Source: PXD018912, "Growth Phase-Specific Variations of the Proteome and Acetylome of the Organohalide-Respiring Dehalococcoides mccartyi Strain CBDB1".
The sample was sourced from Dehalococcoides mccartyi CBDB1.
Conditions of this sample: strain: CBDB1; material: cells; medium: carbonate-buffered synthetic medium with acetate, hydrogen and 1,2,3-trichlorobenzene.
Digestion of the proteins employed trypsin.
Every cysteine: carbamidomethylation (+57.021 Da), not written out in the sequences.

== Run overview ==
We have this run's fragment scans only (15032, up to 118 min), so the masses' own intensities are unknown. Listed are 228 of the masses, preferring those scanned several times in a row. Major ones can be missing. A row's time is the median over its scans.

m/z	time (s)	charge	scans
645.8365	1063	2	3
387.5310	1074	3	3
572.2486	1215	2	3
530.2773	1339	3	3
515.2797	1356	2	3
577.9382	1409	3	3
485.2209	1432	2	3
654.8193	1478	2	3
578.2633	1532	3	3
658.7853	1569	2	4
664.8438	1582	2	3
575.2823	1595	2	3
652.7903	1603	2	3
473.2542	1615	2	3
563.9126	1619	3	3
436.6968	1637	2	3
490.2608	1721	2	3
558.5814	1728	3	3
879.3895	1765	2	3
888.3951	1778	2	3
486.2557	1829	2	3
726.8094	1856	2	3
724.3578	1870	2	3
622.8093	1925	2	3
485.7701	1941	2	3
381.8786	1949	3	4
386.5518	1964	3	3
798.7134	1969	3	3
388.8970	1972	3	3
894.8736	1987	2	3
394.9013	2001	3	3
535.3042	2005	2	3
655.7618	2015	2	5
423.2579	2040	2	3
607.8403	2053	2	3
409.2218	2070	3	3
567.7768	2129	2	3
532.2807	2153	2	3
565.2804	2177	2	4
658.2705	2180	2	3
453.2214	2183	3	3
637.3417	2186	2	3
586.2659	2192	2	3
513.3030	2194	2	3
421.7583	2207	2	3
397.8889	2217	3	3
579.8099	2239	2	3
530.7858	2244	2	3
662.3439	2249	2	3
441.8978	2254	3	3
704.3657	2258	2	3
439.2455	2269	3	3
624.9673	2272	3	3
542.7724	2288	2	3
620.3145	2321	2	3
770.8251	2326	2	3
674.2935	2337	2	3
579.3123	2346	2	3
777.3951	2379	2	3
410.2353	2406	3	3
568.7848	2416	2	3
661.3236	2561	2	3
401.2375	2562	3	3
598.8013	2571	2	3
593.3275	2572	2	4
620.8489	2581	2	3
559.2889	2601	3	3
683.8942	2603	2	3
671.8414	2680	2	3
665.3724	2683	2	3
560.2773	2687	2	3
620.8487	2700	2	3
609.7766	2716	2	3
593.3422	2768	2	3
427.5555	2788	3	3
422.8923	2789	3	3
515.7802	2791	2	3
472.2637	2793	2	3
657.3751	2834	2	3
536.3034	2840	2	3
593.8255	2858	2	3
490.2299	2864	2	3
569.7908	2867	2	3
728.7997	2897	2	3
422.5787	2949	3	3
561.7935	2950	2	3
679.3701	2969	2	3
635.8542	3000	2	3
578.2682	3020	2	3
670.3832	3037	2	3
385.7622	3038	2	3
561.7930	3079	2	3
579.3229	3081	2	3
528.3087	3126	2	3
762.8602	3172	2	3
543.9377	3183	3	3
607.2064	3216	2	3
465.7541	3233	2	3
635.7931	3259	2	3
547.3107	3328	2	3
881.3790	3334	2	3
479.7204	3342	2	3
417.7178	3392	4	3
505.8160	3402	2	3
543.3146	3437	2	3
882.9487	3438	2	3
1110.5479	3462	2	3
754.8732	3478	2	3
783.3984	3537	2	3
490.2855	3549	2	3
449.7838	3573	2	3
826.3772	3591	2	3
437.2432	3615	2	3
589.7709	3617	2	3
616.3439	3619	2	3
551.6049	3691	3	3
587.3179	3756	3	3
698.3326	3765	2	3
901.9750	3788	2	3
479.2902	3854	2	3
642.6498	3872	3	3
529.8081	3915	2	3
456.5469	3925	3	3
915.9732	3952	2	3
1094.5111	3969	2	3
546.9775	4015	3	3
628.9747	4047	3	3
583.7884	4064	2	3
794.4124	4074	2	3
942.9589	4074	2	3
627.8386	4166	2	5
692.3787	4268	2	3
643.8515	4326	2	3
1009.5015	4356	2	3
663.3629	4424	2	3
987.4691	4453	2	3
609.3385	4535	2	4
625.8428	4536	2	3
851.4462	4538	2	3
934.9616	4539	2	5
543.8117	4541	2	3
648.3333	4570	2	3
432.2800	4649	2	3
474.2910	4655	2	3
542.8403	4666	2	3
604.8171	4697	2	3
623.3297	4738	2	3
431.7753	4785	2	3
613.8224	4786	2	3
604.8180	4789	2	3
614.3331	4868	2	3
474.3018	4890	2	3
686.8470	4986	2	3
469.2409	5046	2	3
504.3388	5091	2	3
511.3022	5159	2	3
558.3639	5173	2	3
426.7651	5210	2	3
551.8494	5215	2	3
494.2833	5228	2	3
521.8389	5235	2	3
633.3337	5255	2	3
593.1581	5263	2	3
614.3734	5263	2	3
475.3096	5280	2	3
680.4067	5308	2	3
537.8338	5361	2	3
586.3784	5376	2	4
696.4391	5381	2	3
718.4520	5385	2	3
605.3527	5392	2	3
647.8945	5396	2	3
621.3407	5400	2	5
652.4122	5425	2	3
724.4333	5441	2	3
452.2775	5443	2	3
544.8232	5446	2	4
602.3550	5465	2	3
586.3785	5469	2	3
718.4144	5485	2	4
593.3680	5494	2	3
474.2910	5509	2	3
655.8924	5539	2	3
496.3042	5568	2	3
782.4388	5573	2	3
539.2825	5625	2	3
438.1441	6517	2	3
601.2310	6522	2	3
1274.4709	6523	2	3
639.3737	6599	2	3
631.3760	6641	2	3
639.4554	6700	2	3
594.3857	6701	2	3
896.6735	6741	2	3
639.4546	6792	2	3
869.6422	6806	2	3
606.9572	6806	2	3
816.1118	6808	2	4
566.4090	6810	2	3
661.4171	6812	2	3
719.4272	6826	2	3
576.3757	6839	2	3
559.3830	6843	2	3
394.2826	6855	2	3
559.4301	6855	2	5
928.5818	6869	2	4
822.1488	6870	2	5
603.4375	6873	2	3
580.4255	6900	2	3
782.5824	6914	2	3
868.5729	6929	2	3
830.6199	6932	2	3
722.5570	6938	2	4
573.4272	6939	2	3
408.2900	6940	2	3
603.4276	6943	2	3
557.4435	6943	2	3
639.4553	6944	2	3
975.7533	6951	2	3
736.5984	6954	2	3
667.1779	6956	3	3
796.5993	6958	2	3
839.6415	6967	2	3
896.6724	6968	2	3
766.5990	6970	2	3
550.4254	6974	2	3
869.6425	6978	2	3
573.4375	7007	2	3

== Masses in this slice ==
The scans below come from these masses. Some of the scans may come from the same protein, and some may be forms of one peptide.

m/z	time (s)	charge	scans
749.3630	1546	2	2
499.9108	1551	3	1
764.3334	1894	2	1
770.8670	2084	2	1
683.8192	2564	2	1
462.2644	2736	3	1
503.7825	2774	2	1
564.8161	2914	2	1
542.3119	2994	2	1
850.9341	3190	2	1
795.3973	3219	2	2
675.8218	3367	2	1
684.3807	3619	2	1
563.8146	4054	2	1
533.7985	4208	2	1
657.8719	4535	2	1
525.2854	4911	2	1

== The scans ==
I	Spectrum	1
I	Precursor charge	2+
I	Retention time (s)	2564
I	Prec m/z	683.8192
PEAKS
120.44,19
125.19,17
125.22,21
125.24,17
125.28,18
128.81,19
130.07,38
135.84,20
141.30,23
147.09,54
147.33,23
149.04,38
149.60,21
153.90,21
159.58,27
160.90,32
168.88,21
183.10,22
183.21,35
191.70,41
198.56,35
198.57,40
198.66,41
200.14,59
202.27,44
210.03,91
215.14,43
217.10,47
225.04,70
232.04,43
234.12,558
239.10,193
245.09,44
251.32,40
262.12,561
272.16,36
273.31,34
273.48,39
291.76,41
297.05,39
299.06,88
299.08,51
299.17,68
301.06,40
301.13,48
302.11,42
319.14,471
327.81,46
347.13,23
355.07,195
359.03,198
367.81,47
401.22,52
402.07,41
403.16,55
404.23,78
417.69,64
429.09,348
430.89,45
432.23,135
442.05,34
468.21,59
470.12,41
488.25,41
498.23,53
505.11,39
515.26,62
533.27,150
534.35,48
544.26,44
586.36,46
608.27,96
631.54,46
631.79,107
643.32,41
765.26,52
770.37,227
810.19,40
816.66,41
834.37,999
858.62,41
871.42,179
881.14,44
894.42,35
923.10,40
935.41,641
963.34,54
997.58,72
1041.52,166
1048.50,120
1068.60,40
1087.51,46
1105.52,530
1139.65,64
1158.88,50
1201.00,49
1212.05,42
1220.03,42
Interpreted peaks: y_7 at 834.37, y_8 at 935.41, b_2 at 262.12, a_2 at 234.12, y_10 at 1105.52, b_3 at 319.14, y_7-64 at 770.37, y_8-64 at 871.42, y_10-64 at 1041.52, b_5 at 533.27, b_4 at 432.23, y_9 at 1048.50, y_5 at 608.27, a_4 at 404.23, y_7^2 at 417.69, b_5-18 at 515.26, y_8^2 at 468.21, b_3-18 at 301.13, y_10-18 at 1087.51, b_2-17 at 245.09, y_10-18^2 at 544.26, int. LT at 215.14, b_3-17 at 302.11, int. GLT at 272.16
Potential peptides:
* NFGLTPENM[+15.9949]AEK [0.90]
From: Transketolase (tkt, A0A916KM60)

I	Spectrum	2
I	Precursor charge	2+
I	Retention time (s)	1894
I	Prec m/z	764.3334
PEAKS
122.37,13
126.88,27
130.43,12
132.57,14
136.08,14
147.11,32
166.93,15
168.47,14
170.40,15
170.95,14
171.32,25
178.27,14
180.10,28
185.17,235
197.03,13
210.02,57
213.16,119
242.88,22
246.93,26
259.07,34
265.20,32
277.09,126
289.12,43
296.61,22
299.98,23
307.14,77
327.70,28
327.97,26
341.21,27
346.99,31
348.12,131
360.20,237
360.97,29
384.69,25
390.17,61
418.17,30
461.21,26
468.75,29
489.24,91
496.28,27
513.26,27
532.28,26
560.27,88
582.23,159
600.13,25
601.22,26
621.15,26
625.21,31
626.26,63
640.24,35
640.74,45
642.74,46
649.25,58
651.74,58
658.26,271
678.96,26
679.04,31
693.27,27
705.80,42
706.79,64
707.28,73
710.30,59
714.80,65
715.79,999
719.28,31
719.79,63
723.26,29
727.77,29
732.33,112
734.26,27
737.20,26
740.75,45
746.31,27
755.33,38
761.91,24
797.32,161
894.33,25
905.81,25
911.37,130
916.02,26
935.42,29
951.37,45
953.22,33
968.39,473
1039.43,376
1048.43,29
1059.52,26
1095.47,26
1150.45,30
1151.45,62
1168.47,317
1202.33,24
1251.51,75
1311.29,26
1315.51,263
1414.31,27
Interpreted peaks: y_8 at 968.39, y_9 at 1039.43, y_10 at 1168.47, y_11^2 at 658.26, y_11 at 1315.51, b_3 at 360.20, a_2 at 185.17, y_6 at 797.32, y_4 at 582.23, int. M[+15.9949]EA at 348.12, y_7 at 911.37, int. M[+15.9949]E at 277.09, b_2 at 213.16, p-64^2 at 732.33, b_4 at 489.24, b_5 at 560.27, y_2 at 307.14, y_11-64 at 1251.51, y_12^2 at 714.80, y_11-64^2 at 626.26, y_10-17 at 1151.45, int. IM[+15.9949]E at 390.17, y_5 at 710.30, y_11-18^2 at 649.25, y_8-17 at 951.37, y_12-18^2 at 705.80, p-18^2 at 755.33, int. M[+15.9949]E-18 at 259.07, y_1 at 147.11, y_10-18 at 1150.45, b_5-64 at 496.28, y_5-17 at 693.27, a_5 at 532.28, int. IM[+15.9949]EA at 461.21
Potential peptides:
* VIM[+15.9949]EAGNSQGW[+31.9898]CK [0.90]
From: Transketolase (tkt, A0A916KM60)

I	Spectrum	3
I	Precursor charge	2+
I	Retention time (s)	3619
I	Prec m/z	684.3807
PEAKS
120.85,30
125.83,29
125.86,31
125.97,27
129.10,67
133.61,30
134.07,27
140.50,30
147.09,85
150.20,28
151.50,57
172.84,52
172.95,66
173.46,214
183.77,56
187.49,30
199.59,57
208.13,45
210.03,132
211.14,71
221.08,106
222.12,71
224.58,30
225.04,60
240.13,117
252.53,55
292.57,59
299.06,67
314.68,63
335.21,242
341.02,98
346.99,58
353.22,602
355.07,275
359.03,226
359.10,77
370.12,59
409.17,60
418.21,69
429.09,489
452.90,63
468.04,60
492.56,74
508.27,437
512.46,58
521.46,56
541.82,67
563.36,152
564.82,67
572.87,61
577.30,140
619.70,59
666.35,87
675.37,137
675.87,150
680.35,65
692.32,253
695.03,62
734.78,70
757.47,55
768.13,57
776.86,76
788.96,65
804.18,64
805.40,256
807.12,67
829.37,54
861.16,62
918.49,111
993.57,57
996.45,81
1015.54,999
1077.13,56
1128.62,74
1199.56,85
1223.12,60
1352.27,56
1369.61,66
Interpreted peaks: y_9 at 1015.54, b_3 at 353.22, y_9^2 at 508.27, y_7 at 805.40, y_6 at 692.32, b_3-18 at 335.21, b_5 at 563.36, p-17^2 at 675.87, y_5 at 577.30, p-18^2 at 675.37, b_2 at 240.13, y_8 at 918.49, y_10 at 1128.62, int. LP at 211.14, b_2-18 at 222.12, y_1-18 at 129.10, y_10^2 at 564.82
Potential peptides:
* [-17.0265]-QKLPLLDNSQTK [0.99]
From: Transketolase (tkt, A0A916KM60)

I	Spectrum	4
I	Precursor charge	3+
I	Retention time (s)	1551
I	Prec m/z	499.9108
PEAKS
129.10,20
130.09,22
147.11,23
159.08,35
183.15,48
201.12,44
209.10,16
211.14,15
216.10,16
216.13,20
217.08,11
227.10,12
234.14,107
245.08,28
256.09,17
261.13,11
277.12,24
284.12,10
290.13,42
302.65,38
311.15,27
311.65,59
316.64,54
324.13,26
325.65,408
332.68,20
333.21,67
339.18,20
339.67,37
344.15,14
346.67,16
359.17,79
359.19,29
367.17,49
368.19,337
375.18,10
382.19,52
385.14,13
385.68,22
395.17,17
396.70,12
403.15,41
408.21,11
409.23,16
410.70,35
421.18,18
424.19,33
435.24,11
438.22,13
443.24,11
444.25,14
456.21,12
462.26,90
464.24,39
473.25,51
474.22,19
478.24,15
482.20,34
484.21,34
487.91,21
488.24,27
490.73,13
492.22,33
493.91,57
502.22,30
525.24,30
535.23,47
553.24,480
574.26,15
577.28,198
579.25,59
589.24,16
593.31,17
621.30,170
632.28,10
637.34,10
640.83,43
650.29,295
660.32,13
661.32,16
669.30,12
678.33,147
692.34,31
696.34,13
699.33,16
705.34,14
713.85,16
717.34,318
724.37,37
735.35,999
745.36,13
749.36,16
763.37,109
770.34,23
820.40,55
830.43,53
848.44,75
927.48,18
Interpreted peaks: y_7 at 735.35, b_6 at 553.24, b_7^2 at 325.65, y_7-18 at 717.34, b_7 at 650.29, y_5 at 577.28, y_6 at 678.33, b_8 at 763.37, y_2 at 234.14, y_4 at 462.26, y_7-18^2 at 359.17, y_8 at 848.44, y_3 at 333.21, p-18^3 at 493.91, b_9 at 820.40, b_7-18^2 at 316.64, y_8-18 at 830.43, b_8^2 at 382.19, y_9^2 at 473.25, b_4 at 367.17, int. PL-28 at 183.15, b_6-18 at 535.23, int. GTDE at 403.15, y_9-18^2 at 464.24, y_6^2 at 339.67, b_2 at 159.08, b_9^2 at 410.70, b_5 at 424.19, a_6 at 525.24, int. DE at 245.08, int. HGE at 324.13, b_6^2 at 277.12, y_1 at 147.11, y_1-17 at 130.09, y_2-18 at 216.13, y_1-18 at 129.10, a_4 at 339.18, int. HGEP at 421.18, y_9-18 at 927.48, int. AHGE at 395.17, y_14^2 at 713.85, int. AH at 209.10, p^2 at 749.36, y_13-18^2 at 661.32, int. PL at 211.14, b_12-18^2 at 574.26, y_4-18 at 444.25, int. DEV at 344.15, b_8-18 at 745.36, y_6-18 at 660.32, int. EP at 227.10, int. TD at 217.08, int. GEP at 284.12, b_7-18 at 632.28
Potential peptides:
* ASAHGEPLGTDEVSK [0.99]
From: Transketolase (tkt, A0A916KM60)

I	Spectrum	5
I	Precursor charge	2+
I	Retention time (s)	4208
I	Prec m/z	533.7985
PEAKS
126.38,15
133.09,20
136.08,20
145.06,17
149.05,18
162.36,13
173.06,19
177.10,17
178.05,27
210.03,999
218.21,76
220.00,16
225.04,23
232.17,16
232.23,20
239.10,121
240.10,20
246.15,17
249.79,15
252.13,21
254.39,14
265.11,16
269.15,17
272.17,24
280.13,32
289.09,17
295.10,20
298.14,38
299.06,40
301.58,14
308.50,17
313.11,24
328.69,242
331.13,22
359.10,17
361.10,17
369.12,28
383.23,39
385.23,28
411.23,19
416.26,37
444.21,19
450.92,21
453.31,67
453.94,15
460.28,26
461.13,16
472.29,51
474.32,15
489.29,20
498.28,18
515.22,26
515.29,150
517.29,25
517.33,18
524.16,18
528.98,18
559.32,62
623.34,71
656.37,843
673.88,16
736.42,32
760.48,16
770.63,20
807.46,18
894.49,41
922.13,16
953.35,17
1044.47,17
Interpreted peaks: y_6 at 656.37, y_6^2 at 328.69, y_5 at 559.32, y_4 at 472.29, a_4 at 383.23, b_3 at 298.14, b_3-18 at 280.13, y_7^2 at 385.23, y_2 at 272.17, b_4 at 411.23
Potential peptides:
* [-17.0265]-QSVLPSSLPR [0.99]
From: Transketolase (tkt, A0A916KM60)

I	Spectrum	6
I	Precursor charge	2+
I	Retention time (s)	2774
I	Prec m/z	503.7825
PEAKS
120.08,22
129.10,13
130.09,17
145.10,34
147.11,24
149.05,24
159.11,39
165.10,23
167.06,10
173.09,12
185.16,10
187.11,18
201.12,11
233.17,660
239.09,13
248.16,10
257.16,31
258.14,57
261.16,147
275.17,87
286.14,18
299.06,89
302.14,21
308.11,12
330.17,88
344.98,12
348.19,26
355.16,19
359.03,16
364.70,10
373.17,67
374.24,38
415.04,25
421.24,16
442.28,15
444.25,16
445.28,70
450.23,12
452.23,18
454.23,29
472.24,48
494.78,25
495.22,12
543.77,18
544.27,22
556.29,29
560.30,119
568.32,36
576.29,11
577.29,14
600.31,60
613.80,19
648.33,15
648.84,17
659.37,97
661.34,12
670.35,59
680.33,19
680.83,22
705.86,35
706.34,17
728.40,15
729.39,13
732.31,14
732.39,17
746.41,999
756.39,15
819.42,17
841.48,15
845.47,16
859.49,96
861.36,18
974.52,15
Interpreted peaks: y_7 at 746.41, a_2 at 233.17, b_2 at 261.16, y_5 at 560.30, y_6 at 659.37, y_8 at 859.49, y_2 at 275.17, y_4 at 445.28, int. SVDA at 373.17, y_2-17 at 258.14, int. SV-28 at 159.11, y_3 at 374.24, y_2-18 at 257.16, b_3 at 348.19, p-18^2 at 494.78, y_1 at 147.11, b_5-18 at 544.27, immonium F at 120.08, int. SVD at 302.14, int. SV at 187.11, int. VDA at 286.14, y_1-17 at 130.09, b_7 at 732.39, y_8-18^2 at 421.24, y_7-18 at 728.40, y_8-18 at 841.48, y_1-18 at 129.10, int. LS at 201.12, y_7-18^2 at 364.70
Potential peptides:
* FLSVDAVQK [0.99]
From: Transketolase (tkt, A0A916KM60)

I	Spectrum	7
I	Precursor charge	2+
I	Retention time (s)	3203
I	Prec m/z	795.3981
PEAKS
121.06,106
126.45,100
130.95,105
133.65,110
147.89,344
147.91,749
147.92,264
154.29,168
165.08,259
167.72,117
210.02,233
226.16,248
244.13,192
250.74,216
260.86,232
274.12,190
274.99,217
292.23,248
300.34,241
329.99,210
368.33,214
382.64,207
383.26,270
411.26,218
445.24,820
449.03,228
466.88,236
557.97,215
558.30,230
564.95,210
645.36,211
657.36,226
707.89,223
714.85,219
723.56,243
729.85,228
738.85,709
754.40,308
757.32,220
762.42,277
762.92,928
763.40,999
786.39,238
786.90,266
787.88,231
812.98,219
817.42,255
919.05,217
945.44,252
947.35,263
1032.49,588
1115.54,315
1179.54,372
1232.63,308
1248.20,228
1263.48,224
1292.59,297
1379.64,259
Interpreted peaks: p-64^2 at 763.40, y_4 at 445.24, y_15^2 at 738.85, y_11 at 1032.49, y_12 at 1179.54, y_12-64 at 1115.54, y_13 at 1292.59, a_4 at 383.26, p-18^2 M+1 at 786.90, y_14 at 1379.64, b_10 at 945.44, p-18^2 at 786.39, b_5 at 558.30, y_15-18^2 at 729.85, b_4 at 411.26, y_6 at 645.36, y_2-17 at 244.13
Potential peptides:
* LPSLM[+15.9949]GGSADLSPSNK [0.90]
From: Transketolase (tkt, A0A916KM60)

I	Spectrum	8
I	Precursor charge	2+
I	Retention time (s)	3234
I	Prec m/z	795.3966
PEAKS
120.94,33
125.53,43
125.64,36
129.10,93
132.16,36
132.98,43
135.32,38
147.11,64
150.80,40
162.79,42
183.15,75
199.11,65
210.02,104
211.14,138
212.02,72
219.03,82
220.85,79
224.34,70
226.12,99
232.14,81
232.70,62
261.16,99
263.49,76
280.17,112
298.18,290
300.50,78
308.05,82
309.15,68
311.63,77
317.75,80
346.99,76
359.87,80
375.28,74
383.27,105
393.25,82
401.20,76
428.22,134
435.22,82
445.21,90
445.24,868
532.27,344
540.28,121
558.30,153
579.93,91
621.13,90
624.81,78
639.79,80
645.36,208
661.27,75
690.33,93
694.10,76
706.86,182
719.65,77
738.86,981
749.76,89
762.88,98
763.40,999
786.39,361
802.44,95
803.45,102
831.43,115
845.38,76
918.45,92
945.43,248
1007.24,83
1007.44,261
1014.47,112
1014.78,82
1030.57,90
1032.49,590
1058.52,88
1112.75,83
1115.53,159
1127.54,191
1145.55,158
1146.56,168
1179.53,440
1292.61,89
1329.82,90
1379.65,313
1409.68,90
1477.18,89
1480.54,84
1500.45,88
The same precursor as scan 7. The peaks in common include that scan's b_10, y_4, y_6, y_11, y_12, y_13, y_14 and y_15^2.
Interpreted peaks: p-64^2 at 763.40, y_15^2 at 738.86, y_4 at 445.24, y_11 at 1032.49, y_12 at 1179.53, p-18^2 at 786.39, y_5 at 532.27, y_14 at 1379.65, b_3 at 298.18, b_10 at 945.43, y_6 at 645.36, b_12-18 at 1127.54, y_15-64^2 at 706.86, b_12 M+1 at 1146.56, y_12-64 at 1115.53, b_12 at 1145.55, b_5 at 558.30, b_2 at 211.14, y_4-17 at 428.22, b_5-18 at 540.28, y_8 at 831.43, b_3-18 at 280.17, y_2 at 261.16, y_1-18 at 129.10, y_14^2 at 690.33, y_9 at 918.45, int. PSLM[+15.9949] at 445.21, y_13 at 1292.61, b_11 at 1058.52, b_4-18 at 393.25, a_2 at 183.15, y_1 at 147.11
Potential peptides:
* LPSLM[+15.9949]GGSADLSPSNK [0.99]
From: Transketolase (tkt, A0A916KM60)

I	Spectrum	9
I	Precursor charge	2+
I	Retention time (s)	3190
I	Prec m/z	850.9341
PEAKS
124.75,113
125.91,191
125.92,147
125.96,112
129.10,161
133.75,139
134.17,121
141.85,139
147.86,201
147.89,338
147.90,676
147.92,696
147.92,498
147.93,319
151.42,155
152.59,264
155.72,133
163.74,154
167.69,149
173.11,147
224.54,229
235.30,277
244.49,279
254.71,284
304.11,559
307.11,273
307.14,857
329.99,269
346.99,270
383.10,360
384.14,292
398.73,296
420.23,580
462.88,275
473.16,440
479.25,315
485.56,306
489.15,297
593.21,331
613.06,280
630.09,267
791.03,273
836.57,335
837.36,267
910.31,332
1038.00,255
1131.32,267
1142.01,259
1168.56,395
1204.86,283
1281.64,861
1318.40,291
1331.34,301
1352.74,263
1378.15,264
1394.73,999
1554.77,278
Interpreted peaks: b_13 at 1394.73, b_12 at 1281.64, y_2 at 307.14, y_3 at 420.23, b_11 at 1168.56, b_14 at 1554.77, y_1-18 at 129.10
Potential peptides:
* [-17.0265]-QAQSDTTRPSLIICK [0.35]
From: Transketolase (tkt, A0A916KM60), if the peptide is right

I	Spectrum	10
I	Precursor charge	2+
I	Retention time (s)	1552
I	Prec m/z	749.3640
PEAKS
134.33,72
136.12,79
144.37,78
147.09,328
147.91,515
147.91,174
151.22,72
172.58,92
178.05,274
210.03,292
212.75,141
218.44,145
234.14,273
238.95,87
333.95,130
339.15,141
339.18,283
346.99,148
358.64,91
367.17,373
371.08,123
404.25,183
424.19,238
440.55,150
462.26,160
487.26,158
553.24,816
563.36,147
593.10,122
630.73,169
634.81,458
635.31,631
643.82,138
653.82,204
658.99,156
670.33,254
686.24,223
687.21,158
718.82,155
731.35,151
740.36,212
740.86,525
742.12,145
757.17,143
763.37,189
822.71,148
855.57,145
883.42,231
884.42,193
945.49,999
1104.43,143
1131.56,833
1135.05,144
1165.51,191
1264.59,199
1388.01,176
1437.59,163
The same neutral mass as scan 4, at another charge and at about the same time. Recurring here: scan 4's b_4, b_5, b_6, b_8, y_2 and y_4.
Interpreted peaks: y_9 at 945.49, y_11 at 1131.56, b_6 at 553.24, y_12^2 M+1 at 635.31, y_12^2 at 634.81, b_4 at 367.17, a_4 at 339.18, y_2 at 234.14, y_13^2 at 670.33, b_5 at 424.19, p-18^2 at 740.36, b_13 at 1264.59, b_12 at 1165.51, b_8 at 763.37, y_4 at 462.26
Potential peptides:
* ASAHGEPLGTDEVSK [0.99]
From: Transketolase (tkt, A0A916KM60)

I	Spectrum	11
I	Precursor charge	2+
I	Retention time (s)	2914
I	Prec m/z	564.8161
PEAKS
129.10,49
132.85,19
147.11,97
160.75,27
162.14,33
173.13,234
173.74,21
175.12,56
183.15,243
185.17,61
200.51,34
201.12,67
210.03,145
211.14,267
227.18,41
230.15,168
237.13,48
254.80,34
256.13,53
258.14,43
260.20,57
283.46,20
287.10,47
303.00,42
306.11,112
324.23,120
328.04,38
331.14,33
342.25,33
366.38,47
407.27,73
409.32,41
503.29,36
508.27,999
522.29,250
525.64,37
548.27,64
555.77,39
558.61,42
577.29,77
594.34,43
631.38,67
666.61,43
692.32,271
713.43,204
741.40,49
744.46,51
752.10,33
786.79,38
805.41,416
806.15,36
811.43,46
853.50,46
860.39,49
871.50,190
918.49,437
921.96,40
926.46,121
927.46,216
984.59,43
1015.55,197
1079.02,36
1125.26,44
Compared with scan 3, this peptide measures about 239.13 Da lighter. Shared peaks include scan 3's y_5, y_6, y_7, y_8, y_9 and y_9^2. Shifted by that mass: scan 3's b_5 to 324.23 (b_3 here).
Interpreted peaks: y_9^2 at 508.27, y_8 at 918.49, y_7 at 805.41, y_6 at 692.32, b_2 at 211.14, a_2 at 183.15, y_9 at 1015.55, y_2-18 at 230.15, b_3 at 324.23, y_1 at 147.11, y_5 at 577.29, y_1-18 at 129.10, int. LL at 227.18
Potential peptides:
* LPLLDNSQTK [0.95]
From: Transketolase (tkt, A0A916KM60)

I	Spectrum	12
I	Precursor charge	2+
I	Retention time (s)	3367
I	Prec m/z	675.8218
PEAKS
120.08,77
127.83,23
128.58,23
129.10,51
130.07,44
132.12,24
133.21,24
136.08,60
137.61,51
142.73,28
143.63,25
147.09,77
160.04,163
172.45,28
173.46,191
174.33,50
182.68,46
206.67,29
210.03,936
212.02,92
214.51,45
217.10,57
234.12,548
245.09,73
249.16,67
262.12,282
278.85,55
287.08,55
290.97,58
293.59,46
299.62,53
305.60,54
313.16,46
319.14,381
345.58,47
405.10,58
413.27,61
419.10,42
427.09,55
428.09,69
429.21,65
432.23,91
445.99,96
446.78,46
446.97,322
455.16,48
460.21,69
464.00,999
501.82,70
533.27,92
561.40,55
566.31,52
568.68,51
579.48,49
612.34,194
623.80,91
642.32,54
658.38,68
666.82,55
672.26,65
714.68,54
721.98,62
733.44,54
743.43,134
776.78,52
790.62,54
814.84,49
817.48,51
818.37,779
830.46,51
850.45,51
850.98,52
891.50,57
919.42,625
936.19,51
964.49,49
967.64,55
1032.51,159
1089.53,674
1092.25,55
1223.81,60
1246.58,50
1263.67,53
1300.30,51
Compared with scan 1, this peptide measures about 15.99 Da lighter. Recurring here: that scan's b_2, b_3, b_4 and b_5. Shifted by that mass, divided by the ion's charge: scan 1's y_7 to 818.37, y_8 to 919.42, y_8^2 to 460.21, y_9 to 1032.51, y_10 to 1089.53.
Interpreted peaks: y_7 at 818.37, y_10 at 1089.53, y_8 at 919.42, a_2 at 234.12, b_3 at 319.14, b_2 at 262.12, y_9 at 1032.51, b_5 at 533.27, b_4 at 432.23, immonium F at 120.08, b_2-17 at 245.09, y_8^2 at 460.21, int. PENMAE at 672.26, p-18^2 at 666.82, y_1-18 at 129.10
Potential peptides:
* NFGLTPENMAEK [0.90]
From: Transketolase (tkt, A0A916KM60)

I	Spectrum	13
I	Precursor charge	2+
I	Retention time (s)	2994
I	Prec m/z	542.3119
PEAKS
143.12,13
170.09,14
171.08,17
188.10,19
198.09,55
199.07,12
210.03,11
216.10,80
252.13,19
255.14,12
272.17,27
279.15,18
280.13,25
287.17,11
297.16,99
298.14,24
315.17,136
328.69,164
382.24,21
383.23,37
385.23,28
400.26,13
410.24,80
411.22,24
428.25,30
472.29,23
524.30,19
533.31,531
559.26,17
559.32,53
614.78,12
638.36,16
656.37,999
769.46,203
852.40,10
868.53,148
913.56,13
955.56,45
Against scan 5, the neutral mass is about 17.03 Da heavier. Recurring here: scan 5's y_2, y_4, y_5, y_6, y_6^2 and y_7^2. Shifted by that mass: that scan's b_3 to 315.17, b_4 to 428.25.
Interpreted peaks: y_6 at 656.37, p-18^2 at 533.31, y_7 at 769.46, y_6^2 at 328.69, y_8 at 868.53, b_3 at 315.17, b_3-18 at 297.16, b_2 at 216.10, b_4-18 at 410.24, b_2-18 at 198.09, y_5 at 559.32, y_9 at 955.56, b_4 at 428.25, y_7^2 at 385.23, y_2 at 272.17, b_4-17 at 411.22, b_3-17 at 298.14, y_4 at 472.29, a_2 at 188.10, y_6-18 at 638.36, a_4 at 400.26, y_2-17 at 255.14, b_2-17 at 199.07, a_3 at 287.17
Potential peptides:
* QSVLPSSLPR [0.99]
From: Transketolase (tkt, A0A916KM60)

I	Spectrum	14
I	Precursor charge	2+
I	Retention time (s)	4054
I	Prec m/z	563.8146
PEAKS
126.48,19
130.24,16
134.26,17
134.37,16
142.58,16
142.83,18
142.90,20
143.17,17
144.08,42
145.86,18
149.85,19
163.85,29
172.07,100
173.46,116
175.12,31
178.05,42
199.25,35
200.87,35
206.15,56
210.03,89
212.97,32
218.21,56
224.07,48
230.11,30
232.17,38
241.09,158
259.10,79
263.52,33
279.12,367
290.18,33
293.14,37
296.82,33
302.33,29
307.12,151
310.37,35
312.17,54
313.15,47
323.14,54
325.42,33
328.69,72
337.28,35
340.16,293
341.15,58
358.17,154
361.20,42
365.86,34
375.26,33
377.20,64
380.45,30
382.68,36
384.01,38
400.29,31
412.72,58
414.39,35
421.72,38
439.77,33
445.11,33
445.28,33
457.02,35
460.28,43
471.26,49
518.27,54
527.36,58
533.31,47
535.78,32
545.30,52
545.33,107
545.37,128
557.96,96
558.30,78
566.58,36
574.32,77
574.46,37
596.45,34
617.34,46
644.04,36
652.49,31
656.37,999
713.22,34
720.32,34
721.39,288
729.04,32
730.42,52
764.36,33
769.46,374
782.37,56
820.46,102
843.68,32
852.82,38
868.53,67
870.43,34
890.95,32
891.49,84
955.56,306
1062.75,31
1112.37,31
Compared with scan 13, this peptide measures about 43.01 Da heavier. The peaks in common include that scan's y_6, y_6^2, y_7, y_8 and y_9. Shifted by that mass: scan 13's b_2 to 259.10, b_3 to 358.17, b_4 to 471.26.
Interpreted peaks: y_6 at 656.37, y_7 at 769.46, y_9 at 955.56, b_3-18 at 340.16, b_2-18 at 241.09, b_3 at 358.17, b_1 at 172.07, b_2 at 259.10, y_6^2 at 328.69, y_8 at 868.53, b_3-17 at 341.15, b_4 at 471.26, a_1 at 144.08, y_1 at 175.12
Potential peptides:
* [+43.0058]-QSVLPSSLPR [0.90]
From: Transketolase (tkt, A0A916KM60)

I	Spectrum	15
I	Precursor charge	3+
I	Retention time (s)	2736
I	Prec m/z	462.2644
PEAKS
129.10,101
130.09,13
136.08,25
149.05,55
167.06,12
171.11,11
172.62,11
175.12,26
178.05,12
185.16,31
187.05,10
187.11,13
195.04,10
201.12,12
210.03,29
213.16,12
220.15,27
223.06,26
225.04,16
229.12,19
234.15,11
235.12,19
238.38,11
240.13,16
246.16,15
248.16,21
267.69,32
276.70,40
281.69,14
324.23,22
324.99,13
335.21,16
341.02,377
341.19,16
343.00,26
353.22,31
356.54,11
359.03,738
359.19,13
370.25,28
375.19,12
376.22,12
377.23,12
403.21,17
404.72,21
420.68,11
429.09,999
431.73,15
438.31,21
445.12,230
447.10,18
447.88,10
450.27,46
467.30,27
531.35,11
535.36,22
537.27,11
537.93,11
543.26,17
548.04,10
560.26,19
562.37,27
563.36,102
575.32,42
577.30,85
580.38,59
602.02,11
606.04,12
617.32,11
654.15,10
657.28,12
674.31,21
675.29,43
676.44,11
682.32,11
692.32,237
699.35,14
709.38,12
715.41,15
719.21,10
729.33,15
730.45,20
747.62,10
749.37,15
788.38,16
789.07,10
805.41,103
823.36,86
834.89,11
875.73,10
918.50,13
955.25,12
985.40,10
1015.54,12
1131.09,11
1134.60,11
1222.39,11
Compared with scan 3, the neutral mass is about 17.02 Da heavier. Recurring here: scan 3's y_5, y_6, y_7, y_8 and y_9. Moved by the same mass: that scan's b_3 to 370.25, b_5 to 580.38.
Interpreted peaks: y_6 at 692.32, y_7 at 805.41, b_5-17 at 563.36, y_1-18 at 129.10, y_5 at 577.30, b_5 at 580.38, b_4-17 at 450.27, y_6-17 at 675.29, b_3-17 at 353.22, b_3 at 370.25, b_5-18 at 562.37, b_4 at 467.30, y_6-18 at 674.31, y_2 at 248.16, y_5-17 at 560.26, y_7^2 at 403.21, y_7-17 at 788.38, b_2-17 at 240.13, b_5-18^2 at 281.69, y_8 at 918.50, y_1-17 at 130.09, y_3-17 at 359.19, y_9 at 1015.54, y_3 at 376.22, b_6-17 at 676.44, b_4^2 at 234.15
Potential peptides:
* QKLPLLDNSQTK [0.99]
From: Transketolase (tkt, A0A916KM60)

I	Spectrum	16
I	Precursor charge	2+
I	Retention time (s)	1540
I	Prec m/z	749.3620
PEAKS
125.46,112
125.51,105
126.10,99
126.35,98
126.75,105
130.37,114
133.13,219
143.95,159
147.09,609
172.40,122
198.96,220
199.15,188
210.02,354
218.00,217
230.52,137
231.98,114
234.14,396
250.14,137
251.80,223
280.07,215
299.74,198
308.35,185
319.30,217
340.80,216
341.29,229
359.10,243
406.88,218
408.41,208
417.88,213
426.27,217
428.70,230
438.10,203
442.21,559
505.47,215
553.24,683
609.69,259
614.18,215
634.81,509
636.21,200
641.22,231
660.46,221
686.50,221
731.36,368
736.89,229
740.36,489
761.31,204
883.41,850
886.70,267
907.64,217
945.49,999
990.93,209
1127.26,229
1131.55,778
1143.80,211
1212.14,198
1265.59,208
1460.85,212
The same precursor as scan 10 and at about the same time. Recurring here: scan 10's b_6, y_2, y_9, y_11 and y_12^2.
Interpreted peaks: y_9 at 945.49, y_11 at 1131.55, b_6 at 553.24, y_12^2 at 634.81, p-18^2 at 740.36, y_2 at 234.14
Potential peptides:
* ASAHGEPLGTDEVSK [0.90]
From: Transketolase (tkt, A0A916KM60)

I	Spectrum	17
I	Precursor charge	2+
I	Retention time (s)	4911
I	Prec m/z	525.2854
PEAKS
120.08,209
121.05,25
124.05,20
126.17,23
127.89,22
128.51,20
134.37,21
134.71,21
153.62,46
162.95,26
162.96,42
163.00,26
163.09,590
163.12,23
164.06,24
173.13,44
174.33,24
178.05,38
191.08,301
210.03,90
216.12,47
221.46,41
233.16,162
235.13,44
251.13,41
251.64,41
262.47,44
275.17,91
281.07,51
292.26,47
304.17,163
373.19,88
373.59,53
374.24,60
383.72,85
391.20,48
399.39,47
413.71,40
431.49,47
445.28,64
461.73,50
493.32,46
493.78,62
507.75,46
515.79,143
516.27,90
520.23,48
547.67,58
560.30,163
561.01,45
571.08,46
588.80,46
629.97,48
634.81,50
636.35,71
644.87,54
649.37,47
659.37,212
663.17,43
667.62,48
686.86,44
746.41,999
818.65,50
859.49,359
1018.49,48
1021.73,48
Against scan 6, the neutral mass is about 43.01 Da heavier. The peaks in common include scan 6's y_2, y_3, y_4, y_5, y_6, y_7 and y_8. Moved by the same mass: scan 6's b_2 to 304.17, b_3 to 391.20.
Interpreted peaks: y_7 at 746.41, a_1 at 163.09, y_8 at 859.49, b_1 at 191.08, y_6 at 659.37, immonium F at 120.08, b_2 at 304.17, y_5 at 560.30, y_2 at 275.17, b_3-18 at 373.19, y_4 at 445.28, y_3 at 374.24, b_3 at 391.20
Potential peptides:
* [+43.0058]-FLSVDAVQK [0.85]
From: Transketolase (tkt, A0A916KM60)

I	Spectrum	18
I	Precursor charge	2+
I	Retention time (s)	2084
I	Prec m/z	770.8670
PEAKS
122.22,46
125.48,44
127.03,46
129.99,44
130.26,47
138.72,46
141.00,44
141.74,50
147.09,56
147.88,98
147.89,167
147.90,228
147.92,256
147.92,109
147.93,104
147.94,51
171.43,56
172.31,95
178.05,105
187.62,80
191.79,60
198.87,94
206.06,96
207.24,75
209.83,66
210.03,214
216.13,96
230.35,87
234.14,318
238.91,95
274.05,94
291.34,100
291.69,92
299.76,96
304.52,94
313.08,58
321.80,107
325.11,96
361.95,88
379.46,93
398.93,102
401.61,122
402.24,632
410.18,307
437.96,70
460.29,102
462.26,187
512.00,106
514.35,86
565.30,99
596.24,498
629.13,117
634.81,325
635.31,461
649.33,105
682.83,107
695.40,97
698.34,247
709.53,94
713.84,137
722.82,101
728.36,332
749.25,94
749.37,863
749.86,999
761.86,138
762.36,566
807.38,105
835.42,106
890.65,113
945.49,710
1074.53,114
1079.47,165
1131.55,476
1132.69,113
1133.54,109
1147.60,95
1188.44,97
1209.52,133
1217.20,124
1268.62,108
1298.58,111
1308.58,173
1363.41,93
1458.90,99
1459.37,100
Against scan 10, the neutral mass is about 43.01 Da heavier. Recurring here: that scan's y_2, y_4, y_9, y_11 and y_12^2. Moved by the same mass: scan 10's b_4 to 410.18, b_6 to 596.24.
Interpreted peaks: y_9 at 945.49, p-17^2 at 762.36, b_6 at 596.24, y_11 at 1131.55, y_12^2 M+1 at 635.31, y_12^2 at 634.81, y_2 at 234.14, b_4 at 410.18, y_4 at 462.26, b_11 at 1079.47, p-18^2 at 761.86, y_14^2 at 713.84, y_10 at 1074.53, y_12 at 1268.62, y_2-18 at 216.13
Potential peptides:
* [+43.0058]-ASAHGEPLGTDEVSK [0.85]
From: Transketolase (tkt, A0A916KM60)

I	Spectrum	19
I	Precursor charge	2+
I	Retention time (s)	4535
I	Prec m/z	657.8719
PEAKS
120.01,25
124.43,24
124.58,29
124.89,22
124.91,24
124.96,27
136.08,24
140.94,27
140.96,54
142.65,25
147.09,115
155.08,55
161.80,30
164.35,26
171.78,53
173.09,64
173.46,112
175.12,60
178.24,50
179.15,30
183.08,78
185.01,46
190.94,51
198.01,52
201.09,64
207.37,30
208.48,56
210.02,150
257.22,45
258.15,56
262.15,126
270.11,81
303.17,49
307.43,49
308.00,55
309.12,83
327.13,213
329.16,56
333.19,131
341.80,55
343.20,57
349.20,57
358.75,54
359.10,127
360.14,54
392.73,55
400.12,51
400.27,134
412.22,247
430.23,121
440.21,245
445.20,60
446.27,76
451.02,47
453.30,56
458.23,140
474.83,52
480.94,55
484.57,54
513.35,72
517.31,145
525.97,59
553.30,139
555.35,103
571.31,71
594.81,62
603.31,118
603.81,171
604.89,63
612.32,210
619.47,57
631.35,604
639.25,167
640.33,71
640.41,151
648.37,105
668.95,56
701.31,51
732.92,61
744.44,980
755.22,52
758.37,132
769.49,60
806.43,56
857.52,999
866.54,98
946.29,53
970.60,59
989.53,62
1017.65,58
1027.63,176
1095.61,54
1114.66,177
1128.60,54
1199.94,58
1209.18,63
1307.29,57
Interpreted peaks: y_8 at 857.52, y_7 at 744.44, y_6 at 631.35, b_5-18 at 440.21, b_4-18 at 327.13, y_11 at 1114.66, y_10 at 1027.63, y_5 at 517.31, b_5 at 458.23, b_6-18 at 553.30, y_3 at 333.19, y_2 at 262.15, a_5 at 430.23, b_3-18 at 270.11, b_2-18 at 183.08, y_4 at 446.27, b_6 at 571.31, a_2 at 173.09, b_2 at 201.09, y_1 at 175.12, y_9 at 970.60, int. SGL at 258.15
Potential peptides:
* EASGLLINALASR [0.99]
From: Transketolase (tkt, A0A916KM60)

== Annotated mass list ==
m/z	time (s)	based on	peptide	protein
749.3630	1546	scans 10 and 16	ASAHGEPLGTDEVSK	tkt
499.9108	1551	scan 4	ASAHGEPLGTDEVSK	tkt
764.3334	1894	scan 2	VIM[+15.9949]EAGNSQGW[+31.9898]CK	tkt
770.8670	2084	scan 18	[+43.0058]-ASAHGEPLGTDEVSK	tkt
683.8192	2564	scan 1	NFGLTPENM[+15.9949]AEK	tkt
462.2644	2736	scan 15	QKLPLLDNSQTK	tkt
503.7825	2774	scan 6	FLSVDAVQK	tkt
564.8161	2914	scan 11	LPLLDNSQTK	tkt
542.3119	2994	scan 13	QSVLPSSLPR	tkt
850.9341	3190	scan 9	[-17.0265]-QAQSDTTRPSLIICK (only a guess)	tkt, if the peptide is right
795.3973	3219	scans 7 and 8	LPSLM[+15.9949]GGSADLSPSNK	tkt
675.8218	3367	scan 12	NFGLTPENMAEK	tkt
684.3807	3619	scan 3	[-17.0265]-QKLPLLDNSQTK	tkt
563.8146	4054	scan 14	[+43.0058]-QSVLPSSLPR	tkt
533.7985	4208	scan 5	[-17.0265]-QSVLPSSLPR	tkt
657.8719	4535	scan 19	EASGLLINALASR	tkt
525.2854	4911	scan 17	[+43.0058]-FLSVDAVQK	tkt

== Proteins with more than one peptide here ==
- Scans 1, 2, 3, 4, 5, 6, 7, 8, 10, 11, 12, 13, 14, 15, 16, 17, 18 and 19: 9 peptides of Transketolase (tkt, A0A916KM60). These scans cover residues 16-24, 261-275, 357-385, 520-531, 597-619 and 645-656 of its 666 residues. Scan 9 may belong here too.